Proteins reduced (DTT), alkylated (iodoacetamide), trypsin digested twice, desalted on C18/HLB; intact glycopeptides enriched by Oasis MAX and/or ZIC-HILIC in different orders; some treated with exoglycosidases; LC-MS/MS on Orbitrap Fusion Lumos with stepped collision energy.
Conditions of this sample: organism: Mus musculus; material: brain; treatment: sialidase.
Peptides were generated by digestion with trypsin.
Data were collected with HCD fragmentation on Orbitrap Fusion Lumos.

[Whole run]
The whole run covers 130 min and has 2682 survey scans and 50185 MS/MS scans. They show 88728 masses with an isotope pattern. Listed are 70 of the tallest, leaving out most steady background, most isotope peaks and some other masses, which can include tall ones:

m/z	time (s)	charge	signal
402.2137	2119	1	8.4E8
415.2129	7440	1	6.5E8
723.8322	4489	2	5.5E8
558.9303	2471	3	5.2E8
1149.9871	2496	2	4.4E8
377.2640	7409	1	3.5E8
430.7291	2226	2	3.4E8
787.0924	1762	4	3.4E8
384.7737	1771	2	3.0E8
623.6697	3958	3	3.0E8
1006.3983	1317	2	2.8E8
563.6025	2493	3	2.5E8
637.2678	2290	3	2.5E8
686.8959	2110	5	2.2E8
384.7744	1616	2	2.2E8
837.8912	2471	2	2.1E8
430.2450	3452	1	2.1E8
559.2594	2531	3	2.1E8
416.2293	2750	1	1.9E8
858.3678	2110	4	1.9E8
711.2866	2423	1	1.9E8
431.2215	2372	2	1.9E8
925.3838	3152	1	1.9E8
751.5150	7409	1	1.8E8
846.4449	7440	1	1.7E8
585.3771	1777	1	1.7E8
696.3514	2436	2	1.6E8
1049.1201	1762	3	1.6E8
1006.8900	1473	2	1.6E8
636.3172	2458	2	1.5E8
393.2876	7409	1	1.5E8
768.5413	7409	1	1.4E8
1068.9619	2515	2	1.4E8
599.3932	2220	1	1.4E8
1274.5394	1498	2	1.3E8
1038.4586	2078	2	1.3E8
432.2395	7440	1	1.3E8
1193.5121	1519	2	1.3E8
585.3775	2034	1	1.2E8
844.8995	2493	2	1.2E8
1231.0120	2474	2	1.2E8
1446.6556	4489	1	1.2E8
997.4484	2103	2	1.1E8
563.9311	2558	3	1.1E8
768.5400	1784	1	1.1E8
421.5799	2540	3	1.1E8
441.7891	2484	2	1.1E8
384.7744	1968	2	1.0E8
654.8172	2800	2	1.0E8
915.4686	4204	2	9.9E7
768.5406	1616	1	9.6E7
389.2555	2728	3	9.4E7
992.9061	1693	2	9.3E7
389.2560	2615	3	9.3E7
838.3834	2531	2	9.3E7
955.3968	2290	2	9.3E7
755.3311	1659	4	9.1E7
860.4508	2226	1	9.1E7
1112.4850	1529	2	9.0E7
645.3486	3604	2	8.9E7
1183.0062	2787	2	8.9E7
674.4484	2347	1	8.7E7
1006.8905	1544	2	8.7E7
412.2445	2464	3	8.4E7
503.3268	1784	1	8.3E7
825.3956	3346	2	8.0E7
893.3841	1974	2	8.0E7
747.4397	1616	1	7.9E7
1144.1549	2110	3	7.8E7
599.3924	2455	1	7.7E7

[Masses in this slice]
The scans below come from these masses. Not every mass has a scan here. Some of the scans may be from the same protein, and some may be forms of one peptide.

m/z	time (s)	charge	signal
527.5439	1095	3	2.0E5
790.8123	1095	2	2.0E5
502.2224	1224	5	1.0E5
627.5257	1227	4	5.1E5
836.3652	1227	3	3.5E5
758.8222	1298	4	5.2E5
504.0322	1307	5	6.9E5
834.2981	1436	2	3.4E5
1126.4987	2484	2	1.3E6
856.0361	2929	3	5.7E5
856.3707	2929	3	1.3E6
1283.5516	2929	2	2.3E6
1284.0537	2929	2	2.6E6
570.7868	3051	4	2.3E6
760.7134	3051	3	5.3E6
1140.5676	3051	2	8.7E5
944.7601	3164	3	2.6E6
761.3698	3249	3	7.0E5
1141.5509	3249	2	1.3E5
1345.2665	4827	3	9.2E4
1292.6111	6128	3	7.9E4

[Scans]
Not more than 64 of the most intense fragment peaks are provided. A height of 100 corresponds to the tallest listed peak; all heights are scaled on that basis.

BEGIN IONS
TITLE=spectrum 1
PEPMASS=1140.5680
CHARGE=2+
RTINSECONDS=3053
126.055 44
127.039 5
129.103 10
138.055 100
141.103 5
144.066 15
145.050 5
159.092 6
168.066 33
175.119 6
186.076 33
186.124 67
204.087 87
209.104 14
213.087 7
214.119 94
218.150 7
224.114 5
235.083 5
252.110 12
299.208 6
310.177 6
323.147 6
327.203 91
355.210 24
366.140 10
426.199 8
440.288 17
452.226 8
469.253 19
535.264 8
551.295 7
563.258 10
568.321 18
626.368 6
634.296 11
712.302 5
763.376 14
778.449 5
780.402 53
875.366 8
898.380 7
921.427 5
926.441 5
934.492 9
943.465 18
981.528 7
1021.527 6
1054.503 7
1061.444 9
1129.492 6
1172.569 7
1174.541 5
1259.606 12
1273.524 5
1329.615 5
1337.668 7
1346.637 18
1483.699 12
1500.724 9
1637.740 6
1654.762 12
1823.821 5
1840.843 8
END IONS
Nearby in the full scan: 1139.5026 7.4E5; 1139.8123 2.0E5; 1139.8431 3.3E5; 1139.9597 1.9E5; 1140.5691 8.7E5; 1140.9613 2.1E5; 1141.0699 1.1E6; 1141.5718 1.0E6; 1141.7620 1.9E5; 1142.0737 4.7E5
Best hit: NVIIWGNHSSTQYPDVNHAK
Estimated probability: 0.99
Labelled peaks: b2 (214.119), b3 (327.203), a2 (186.124), y7 (780.402), y3 (355.210), y4 (469.253), y12 (1346.637), y5 (568.321), y8 (943.465), b4 (440.288), y7-NH3 (763.376), int. HA (209.104), int. NH (252.110), y11 (1259.606), y15 (1654.762), y13 (1483.699), int. PDVNHA (634.296), y1-H2O (129.103), int. PDVNH (563.258), b13 (1500.724), b8 (934.492), int. PDVN (426.199), y4-NH3 (452.226), y16 (1840.843), b12 (1337.668), y10 (1172.569), y2 (218.150), y9-NH3 (1054.503), int. PD (213.087), y5-NH3 (551.295), y15-NH3 (1637.740), a3 (299.208), b9 (1021.527), int. NHA (323.147), imm(W) (159.092), b5 (626.368), b3-NH3 (310.177), int. NH-CO (224.114), y12-NH3 (1329.615), y8-NH3 (926.441), y16-NH3 (1823.821)

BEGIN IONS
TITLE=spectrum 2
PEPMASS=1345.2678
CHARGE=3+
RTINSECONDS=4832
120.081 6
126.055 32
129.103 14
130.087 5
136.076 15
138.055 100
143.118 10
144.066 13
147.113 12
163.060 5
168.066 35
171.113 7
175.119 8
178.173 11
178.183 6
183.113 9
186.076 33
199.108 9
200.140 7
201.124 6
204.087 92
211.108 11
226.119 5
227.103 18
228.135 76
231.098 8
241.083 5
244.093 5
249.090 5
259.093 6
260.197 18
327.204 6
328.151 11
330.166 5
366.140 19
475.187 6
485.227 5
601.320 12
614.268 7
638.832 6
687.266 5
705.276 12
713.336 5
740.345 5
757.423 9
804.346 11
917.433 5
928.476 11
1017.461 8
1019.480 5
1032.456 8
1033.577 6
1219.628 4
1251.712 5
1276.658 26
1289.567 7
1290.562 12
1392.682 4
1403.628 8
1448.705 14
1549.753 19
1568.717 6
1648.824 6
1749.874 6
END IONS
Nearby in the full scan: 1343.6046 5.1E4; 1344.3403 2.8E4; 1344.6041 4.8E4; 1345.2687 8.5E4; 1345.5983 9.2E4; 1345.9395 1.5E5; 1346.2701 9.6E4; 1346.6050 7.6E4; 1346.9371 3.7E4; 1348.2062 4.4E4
Best hit: no reliable match

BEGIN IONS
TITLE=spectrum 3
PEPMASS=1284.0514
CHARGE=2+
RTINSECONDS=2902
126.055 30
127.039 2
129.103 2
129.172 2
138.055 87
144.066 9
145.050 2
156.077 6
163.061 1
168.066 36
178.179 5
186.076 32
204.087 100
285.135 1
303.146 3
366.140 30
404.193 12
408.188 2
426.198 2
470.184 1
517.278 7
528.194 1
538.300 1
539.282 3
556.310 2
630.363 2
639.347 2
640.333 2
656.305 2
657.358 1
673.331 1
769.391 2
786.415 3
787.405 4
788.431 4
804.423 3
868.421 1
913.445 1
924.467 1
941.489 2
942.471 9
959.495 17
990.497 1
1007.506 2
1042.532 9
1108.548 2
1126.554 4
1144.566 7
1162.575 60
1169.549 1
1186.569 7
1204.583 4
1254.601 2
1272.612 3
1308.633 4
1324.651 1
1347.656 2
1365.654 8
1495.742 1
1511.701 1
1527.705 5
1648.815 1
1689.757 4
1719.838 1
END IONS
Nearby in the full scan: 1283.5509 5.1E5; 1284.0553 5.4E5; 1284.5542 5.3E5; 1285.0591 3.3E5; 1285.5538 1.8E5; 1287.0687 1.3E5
Best hit: SNMHFTSSSTGGLSSSQ(deam)SSYSPSSR
Estimated probability: 0.25
Alternatives: SNMHFTSSSTGGLSSSQSSYSPSSR via the M+1 peak (0.10); another sequence or form (0.65)
A deamidated peptide is hard to tell from a heavier isotope of the unmodified one.
Labelled peaks, taking the likeliest candidate: b4 (470.184)

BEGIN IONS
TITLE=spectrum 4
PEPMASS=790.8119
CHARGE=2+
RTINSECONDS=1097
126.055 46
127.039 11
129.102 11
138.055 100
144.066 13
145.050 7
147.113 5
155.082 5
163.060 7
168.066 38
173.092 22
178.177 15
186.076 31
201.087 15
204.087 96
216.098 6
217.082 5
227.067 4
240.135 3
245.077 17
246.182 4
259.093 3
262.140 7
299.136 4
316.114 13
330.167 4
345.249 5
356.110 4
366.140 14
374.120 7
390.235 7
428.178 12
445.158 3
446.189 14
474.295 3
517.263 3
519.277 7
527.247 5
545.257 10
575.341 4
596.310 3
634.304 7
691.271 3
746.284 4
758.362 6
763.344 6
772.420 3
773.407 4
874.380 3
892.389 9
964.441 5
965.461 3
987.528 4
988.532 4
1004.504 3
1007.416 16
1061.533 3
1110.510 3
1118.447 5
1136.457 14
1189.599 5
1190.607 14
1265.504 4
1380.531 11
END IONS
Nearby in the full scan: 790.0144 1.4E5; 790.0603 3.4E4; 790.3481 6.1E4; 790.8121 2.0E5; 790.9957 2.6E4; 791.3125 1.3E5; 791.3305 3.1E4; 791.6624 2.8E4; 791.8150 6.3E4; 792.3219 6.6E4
Best hit: AEDEEDEEDEKDK
Estimated probability: 0.99
Labelled peaks: a2 (173.092), y8 (1007.416), b2 (201.087), y9 (1136.457), b3 (316.114), y11 (1380.531), y1-H2O (129.102), y7 (892.389), y4 (519.277), y5 (634.304), y3 (390.235), int. EDE (374.120), y2 (262.140), y6 (763.344), y9-H2O (1118.447), y1 (147.113), y10 (1265.504), int. EDE-H2O (356.110), y12-H2O 2+ (746.284), b4 (445.158), y7-H2O (874.380)

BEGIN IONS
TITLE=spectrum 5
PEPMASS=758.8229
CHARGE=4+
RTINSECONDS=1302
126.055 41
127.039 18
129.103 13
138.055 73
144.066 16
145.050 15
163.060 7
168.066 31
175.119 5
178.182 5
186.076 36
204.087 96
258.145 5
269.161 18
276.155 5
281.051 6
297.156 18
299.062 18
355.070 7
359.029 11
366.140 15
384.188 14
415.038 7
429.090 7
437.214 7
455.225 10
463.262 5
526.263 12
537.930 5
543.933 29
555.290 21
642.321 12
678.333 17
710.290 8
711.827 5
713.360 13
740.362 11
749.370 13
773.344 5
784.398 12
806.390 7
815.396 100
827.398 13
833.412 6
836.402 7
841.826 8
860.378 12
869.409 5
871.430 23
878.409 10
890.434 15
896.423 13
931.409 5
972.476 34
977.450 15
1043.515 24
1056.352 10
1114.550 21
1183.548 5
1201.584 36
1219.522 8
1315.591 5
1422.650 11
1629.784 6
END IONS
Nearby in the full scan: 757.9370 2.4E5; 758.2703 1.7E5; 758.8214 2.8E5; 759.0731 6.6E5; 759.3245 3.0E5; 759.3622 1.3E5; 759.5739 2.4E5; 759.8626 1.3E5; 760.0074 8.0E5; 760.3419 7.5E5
Best hit: QGHSDSHYSSHSSSNTLSSNASSAHSDEK via the M+1 peak
Estimated probability: 0.40
Alternatives: QGHSDSHYSSHSSSN(deam)TLSSNASSAHSDEK (0.10); another sequence or form (0.50)
Labelled peaks, taking the likeliest candidate: y1-H2O (129.103), y8 (860.378), y12 (1219.522), b16-NH3 2+ (841.826), y7 (773.344), y2-H2O (258.145), y9 (931.409), y2 (276.155), y13-NH3 (1315.591)

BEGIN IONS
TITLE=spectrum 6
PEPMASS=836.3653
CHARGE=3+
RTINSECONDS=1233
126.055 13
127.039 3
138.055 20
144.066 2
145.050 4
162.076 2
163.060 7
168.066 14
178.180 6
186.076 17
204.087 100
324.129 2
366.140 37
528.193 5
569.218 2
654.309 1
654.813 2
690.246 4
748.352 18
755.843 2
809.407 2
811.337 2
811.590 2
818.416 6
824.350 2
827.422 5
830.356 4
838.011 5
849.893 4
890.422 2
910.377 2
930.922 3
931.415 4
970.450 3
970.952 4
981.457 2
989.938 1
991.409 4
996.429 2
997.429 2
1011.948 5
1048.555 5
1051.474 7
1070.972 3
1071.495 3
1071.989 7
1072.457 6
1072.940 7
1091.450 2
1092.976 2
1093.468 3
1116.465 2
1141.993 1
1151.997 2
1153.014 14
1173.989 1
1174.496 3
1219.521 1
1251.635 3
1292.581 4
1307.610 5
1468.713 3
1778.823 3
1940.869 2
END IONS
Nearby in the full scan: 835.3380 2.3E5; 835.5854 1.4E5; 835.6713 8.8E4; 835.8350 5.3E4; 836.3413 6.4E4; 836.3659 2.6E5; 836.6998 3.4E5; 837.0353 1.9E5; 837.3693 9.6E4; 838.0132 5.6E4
Best hit: SHYSSHSSSNTLSSNASSAHSDEK
Estimated probability: 0.60
Alternatives: another sequence or form (0.40)
Labelled peaks: y9 (931.415), p-H2O 3+ (830.356), b16 2+ (824.350), b22 2+ (1116.465), y22 2+ (1141.993), y12 (1219.521)

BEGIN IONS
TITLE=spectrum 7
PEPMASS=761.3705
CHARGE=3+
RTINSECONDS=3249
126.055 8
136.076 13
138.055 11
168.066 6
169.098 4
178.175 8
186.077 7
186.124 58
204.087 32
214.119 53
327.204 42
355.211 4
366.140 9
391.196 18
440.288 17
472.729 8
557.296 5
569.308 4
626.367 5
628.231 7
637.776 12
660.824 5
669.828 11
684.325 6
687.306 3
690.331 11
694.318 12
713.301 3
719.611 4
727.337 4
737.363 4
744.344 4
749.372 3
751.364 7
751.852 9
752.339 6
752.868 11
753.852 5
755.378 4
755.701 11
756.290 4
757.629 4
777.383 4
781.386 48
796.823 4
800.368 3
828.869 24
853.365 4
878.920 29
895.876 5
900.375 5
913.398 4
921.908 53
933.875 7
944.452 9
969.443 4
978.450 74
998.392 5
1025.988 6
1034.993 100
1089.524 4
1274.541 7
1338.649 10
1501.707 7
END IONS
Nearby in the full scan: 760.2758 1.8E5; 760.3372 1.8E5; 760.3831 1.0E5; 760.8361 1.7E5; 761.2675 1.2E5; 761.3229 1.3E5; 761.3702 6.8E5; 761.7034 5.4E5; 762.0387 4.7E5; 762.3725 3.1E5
Best hit: NVIIWGNHSSTQ(deam)YPDVN(deam)HAK
Estimated probability: 0.45
Alternatives: NVIIWGN(deam)HSSTQYPDVN(deam)HAK (0.45)
These differ only in where the modification sits.
Labelled peaks, taking the likeliest candidate: y18 2+ (1034.993), y17 2+ (978.450), a2 (186.124), y16 2+ (921.908), b2 (214.119), y7 (781.386), b3 (327.204), y15 2+ (828.869), y7 2+ (391.196), b4 (440.288), imm(Y) (136.076), b12 2+ (669.828), y18 3+ (690.331), b12 (1338.649), y8 (944.452), y8 2+ (472.729), b13 (1501.707), b13 2+ (751.364), y18-H2O 2+ (1025.988), b5 (626.367), b12-H2O 2+ (660.824), y17-H2O 2+ (969.443), y5 (569.308), y16-NH3 2+ (913.398), y3 (355.211)

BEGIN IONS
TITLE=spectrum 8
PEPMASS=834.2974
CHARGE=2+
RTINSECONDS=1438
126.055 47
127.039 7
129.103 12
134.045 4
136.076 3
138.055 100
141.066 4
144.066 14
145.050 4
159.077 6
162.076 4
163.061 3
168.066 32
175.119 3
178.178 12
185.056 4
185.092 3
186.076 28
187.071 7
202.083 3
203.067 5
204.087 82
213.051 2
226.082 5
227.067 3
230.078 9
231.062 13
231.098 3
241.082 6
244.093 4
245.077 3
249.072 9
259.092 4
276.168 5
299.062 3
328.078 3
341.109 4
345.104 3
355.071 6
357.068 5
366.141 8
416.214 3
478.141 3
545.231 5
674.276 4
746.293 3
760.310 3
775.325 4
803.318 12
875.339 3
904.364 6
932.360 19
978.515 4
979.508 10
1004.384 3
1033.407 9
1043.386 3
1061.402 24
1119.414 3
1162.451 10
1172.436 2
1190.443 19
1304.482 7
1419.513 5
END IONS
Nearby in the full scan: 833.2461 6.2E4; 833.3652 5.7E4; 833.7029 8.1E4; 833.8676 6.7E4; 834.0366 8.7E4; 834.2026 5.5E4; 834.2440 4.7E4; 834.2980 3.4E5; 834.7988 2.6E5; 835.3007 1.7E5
Best hit: ADDSREEEEENDDD
Estimated probability: 0.99
Labelled peaks: b9 (1061.402), b10 (1190.443), b8 (932.360), y2-H2O (231.062), b7 (803.318), a10 (1162.451), a9 (1033.407), y2 (249.072), b11 (1304.482), b2 (187.071), a8 (904.364), a2 (159.077), b5 (545.231), b12 (1419.513), a7 (775.325), b6 (674.276), y1 (134.045), b9-H2O (1043.386), int. NDD (345.104), y4 (478.141), b10-H2O (1172.436)

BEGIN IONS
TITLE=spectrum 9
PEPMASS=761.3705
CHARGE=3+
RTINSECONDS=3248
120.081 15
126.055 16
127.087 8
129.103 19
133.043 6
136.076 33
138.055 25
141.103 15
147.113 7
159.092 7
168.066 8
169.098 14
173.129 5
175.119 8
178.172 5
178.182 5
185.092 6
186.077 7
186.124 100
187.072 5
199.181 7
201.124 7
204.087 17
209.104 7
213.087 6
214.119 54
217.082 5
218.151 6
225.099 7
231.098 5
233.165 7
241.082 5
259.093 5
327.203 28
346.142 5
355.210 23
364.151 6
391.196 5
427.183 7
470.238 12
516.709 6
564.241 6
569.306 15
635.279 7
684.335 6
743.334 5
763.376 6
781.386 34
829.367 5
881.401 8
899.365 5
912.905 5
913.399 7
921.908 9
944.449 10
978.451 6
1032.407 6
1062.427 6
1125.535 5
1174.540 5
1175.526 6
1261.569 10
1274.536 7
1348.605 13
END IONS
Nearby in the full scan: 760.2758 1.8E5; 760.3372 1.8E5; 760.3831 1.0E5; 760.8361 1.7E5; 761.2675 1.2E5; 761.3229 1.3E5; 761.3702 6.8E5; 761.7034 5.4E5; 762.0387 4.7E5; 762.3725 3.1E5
Relative to scan 1, the neutral mass is about 1.97 Da heavier. The peaks in common include that scan's b2, b3, y2 and y3. Shifted by that mass: scan 1's y10 to 1174.540, y11 to 1261.569, y12 to 1348.605.
Best hit: NVIIWGNHSSTQ(deam)YPDVN(deam)HAK
Estimated probability: 0.95
Labelled peaks: a2 (186.124), b2 (214.119), y7 (781.386), imm(Y) (136.076), b3 (327.203), y3 (355.210), y1-H2O (129.103), y5 (569.306), y12 (1348.605), y4 (470.238), y11 (1261.569), y8 (944.449), y16 2+ (921.908), imm(W) (159.092), y16-NH3 2+ (913.399), y1 (147.113), int. HA (209.104), int. HS (225.099), y2-NH3 (201.124), int. PDVN(deam)HA (635.279), int. PDVN(deam) (427.183), y7-H2O (763.376), y6 (684.335), y17 2+ (978.451), int. PD-CO (185.092), int. PD (213.087), y2 (218.151), int. PDVN(deam)H (564.241), y16-H2O 2+ (912.905), int. TQ(deam) (231.098), y10 (1174.540), y13 2+ (743.334), y7 2+ (391.196)

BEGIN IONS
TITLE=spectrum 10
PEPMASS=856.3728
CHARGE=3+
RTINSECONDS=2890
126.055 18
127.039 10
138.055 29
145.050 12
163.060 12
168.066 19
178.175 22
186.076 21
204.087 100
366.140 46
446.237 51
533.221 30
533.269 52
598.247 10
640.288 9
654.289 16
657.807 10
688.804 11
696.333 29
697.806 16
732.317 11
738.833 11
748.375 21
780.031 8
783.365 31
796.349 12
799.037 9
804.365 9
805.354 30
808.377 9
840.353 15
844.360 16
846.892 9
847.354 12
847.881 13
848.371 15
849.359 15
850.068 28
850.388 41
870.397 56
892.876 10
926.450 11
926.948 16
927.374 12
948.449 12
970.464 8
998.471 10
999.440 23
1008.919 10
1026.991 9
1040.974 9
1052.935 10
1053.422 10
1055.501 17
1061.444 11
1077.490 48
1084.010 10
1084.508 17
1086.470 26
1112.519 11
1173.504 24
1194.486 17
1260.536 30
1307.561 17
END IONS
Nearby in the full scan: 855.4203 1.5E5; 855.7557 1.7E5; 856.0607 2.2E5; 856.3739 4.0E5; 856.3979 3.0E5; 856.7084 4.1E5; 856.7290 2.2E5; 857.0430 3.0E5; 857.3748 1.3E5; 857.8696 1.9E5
Best hit: SNMHFTSSSTGGLSSSQ(deam)SSYSPSSR
Estimated probability: 0.90
Labelled peaks: y8 (870.397), y5 (533.269), y4 (446.237), y7 (783.365), y12 (1260.536), y6 (696.333), y10 (1086.470), y11 (1173.504), y9 (999.440), b13 (1307.561), b12 (1194.486), b14 2+ (697.806), b13 2+ (654.289), b17-H2O 2+ (840.353), b17 2+ (849.359), b15-H2O 2+ (732.317), b14-H2O 2+ (688.804), b21 2+ (1061.444), b21-NH3 2+ (1052.935), b18 2+ (892.876), b20-H2O 2+ (1008.919)

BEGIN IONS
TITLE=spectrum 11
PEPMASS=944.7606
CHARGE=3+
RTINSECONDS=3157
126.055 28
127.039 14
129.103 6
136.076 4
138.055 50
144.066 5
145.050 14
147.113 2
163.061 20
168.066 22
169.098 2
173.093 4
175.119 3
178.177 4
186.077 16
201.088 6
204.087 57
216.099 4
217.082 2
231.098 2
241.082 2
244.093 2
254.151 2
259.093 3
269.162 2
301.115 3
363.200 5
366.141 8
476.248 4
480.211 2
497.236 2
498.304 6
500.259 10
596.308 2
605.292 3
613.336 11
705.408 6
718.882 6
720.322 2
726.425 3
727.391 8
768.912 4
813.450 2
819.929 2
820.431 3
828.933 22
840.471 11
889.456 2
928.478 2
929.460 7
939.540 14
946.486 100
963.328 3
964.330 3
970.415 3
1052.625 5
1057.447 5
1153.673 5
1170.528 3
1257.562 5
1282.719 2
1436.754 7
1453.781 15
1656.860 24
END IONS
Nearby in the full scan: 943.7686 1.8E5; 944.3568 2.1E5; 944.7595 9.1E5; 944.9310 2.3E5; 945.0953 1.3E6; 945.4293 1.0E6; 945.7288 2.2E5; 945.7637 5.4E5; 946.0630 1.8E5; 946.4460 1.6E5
Best hit: GN(HexNAc2Hex6)ETIVNLIHSTR
Estimated probability: 0.90
Labelled peaks: HexNAc (204.087), HexNAc fragment (138.055), Y1 (1656.860), HexNAc-2H2O (168.066), Y1 2+ (828.933), HexNAc-H2O (186.077), Y0 (1453.781), y8 (939.540), y7 (840.471), y4 (500.259), Y0 2+ (727.391), HexHexNAc (366.141), y9 (1052.625), y10 (1153.673), HexNAc fragment (144.066), y3 (363.200), int. NE-CO (216.099), y6 (726.425), y1 (175.119), b3 (301.115), int. NE (244.093), y11 (1282.719), b6-H2O (596.308), b5-H2O (497.236), int. ET (231.098)

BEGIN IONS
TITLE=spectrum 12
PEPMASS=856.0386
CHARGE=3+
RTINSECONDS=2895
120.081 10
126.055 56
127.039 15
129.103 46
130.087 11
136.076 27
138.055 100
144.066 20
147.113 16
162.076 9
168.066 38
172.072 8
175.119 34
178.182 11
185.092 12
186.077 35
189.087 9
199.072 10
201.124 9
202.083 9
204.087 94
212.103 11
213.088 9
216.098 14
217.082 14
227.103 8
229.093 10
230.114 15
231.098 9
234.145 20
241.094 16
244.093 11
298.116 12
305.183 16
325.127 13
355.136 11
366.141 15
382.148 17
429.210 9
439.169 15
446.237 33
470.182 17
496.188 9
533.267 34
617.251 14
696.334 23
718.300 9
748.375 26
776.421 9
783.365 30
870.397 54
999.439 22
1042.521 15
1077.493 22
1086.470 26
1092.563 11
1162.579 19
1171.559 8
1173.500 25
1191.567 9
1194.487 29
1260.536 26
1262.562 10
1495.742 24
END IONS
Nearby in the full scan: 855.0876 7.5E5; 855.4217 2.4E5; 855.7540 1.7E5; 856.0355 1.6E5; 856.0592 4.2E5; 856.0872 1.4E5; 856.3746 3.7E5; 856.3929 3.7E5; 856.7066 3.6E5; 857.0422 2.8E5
Against scan 10, this peptide measures about 1.00 Da lighter. Shared peaks include scan 10's b12, y4, y5, y6, y7 and y8.
Best hit: SNMHFTSSSTGGLSSSQSSYSPSSR
Estimated probability: 0.90
Labelled peaks: y8 (870.397), y1 (175.119), y5 (533.267), y4 (446.237), y7 (783.365), b12 (1194.487), imm(Y) (136.076), y6 (696.334), b4 (470.182), b5 (617.251), int. TGG (216.098), imm(F) (120.081), y4-NH3 (429.210), b6 (718.300), b2 (202.083)

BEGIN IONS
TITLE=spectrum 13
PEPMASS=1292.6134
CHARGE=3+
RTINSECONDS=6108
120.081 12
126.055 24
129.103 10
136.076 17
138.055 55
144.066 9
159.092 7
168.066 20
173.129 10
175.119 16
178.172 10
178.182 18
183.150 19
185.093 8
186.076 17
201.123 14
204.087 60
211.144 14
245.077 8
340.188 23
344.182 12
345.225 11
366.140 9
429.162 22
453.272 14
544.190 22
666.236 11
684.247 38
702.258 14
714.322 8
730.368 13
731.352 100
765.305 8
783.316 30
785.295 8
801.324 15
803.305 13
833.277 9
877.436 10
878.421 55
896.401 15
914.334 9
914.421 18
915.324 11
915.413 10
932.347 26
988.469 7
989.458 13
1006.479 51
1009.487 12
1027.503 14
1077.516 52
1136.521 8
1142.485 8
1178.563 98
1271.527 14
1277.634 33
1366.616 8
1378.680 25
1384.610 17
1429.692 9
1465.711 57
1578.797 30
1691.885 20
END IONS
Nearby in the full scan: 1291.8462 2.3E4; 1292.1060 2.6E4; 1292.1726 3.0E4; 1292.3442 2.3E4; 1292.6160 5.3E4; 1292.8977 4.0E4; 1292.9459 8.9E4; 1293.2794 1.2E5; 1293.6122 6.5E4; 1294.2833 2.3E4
Best hit: unassigned

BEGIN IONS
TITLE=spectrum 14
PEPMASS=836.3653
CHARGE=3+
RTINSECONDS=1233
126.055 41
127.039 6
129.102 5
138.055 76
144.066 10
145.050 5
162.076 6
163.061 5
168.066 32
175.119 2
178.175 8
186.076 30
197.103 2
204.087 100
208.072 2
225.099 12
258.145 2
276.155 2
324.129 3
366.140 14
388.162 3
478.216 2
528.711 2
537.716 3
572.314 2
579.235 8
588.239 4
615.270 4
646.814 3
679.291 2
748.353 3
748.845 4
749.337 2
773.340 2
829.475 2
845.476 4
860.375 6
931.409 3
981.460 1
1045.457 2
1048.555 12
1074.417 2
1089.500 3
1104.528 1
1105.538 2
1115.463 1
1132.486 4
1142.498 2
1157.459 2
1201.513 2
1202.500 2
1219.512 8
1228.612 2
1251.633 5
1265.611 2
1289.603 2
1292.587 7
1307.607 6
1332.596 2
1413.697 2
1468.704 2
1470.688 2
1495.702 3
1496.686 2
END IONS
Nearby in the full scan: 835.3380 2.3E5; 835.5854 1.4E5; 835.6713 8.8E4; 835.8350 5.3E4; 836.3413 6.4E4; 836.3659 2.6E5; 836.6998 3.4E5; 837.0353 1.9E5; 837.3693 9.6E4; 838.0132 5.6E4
Best hit: SHYSSHSSSNTLSSNASSAHSDEK
Estimated probability: 0.99
Labelled peaks: b2 (225.099), y12 (1219.512), b11-H2O 2+ (579.235), y8 (860.375), y1-H2O (129.102), b11 2+ (588.239), y11 (1132.486), y5 (615.270), y9 (931.409), b10 2+ (537.716), b3 (388.162), y7 (773.340), y10 (1045.457), b11-H2O (1157.459), y4 (478.216), b10-H2O 2+ (528.711), y2 (276.155), y13 (1332.596), y12-NH3 (1202.500), b10 (1074.417), a2 (197.103), y12-H2O (1201.513), y2-H2O (258.145), b13-H2O 2+ (679.291), y11-NH3 (1115.463)

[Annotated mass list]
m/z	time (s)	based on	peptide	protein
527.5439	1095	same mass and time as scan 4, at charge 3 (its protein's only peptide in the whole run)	AEDEEDEEDEKDK	Nudc (rests on one peptide)
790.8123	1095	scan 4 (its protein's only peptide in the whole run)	AEDEEDEEDEKDK	Nudc (rests on one peptide)
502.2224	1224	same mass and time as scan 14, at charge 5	SHYSSHSSSNTLSSNASSAHSDEK	Sipa1l1
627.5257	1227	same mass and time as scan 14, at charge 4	SHYSSHSSSNTLSSNASSAHSDEK	Sipa1l1
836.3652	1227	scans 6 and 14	SHYSSHSSSNTLSSNASSAHSDEK	Sipa1l1
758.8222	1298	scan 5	QGHSDSHYSSHSSSNTLSSNASSAHSDEK via the M+1 peak (only a guess)	Sipa1l1, if the peptide is right
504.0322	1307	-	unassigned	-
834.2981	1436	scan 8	ADDSREEEEENDDD	Strip1
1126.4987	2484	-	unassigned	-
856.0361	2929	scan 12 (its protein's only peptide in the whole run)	SNMHFTSSSTGGLSSSQSSYSPSSR	Kcmf1 (rests on one peptide)
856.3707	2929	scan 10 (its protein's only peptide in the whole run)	SNMHFTSSSTGGLSSSQ(deam)SSYSPSSR	Kcmf1 (rests on one peptide)
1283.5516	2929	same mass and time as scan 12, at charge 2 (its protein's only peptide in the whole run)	SNMHFTSSSTGGLSSSQSSYSPSSR	Kcmf1 (rests on one peptide)
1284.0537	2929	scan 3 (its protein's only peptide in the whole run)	SNMHFTSSSTGGLSSSQ(deam)SSYSPSSR (only a guess)	Kcmf1, if the peptide is right (rests on one peptide)
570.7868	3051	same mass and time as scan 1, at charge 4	NVIIWGNHSSTQYPDVNHAK	Mdh1
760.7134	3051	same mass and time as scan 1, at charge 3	NVIIWGNHSSTQYPDVNHAK	Mdh1
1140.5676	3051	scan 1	NVIIWGNHSSTQYPDVNHAK	Mdh1
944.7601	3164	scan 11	GN(HexNAc2Hex6)ETIVNLIHSTR	Cpe
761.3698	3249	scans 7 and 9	NVIIWGNHSSTQ(deam)YPDVN(deam)HAK	Mdh1
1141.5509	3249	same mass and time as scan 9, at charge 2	NVIIWGNHSSTQ(deam)YPDVN(deam)HAK	Mdh1
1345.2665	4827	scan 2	unassigned	-
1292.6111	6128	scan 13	unassigned	-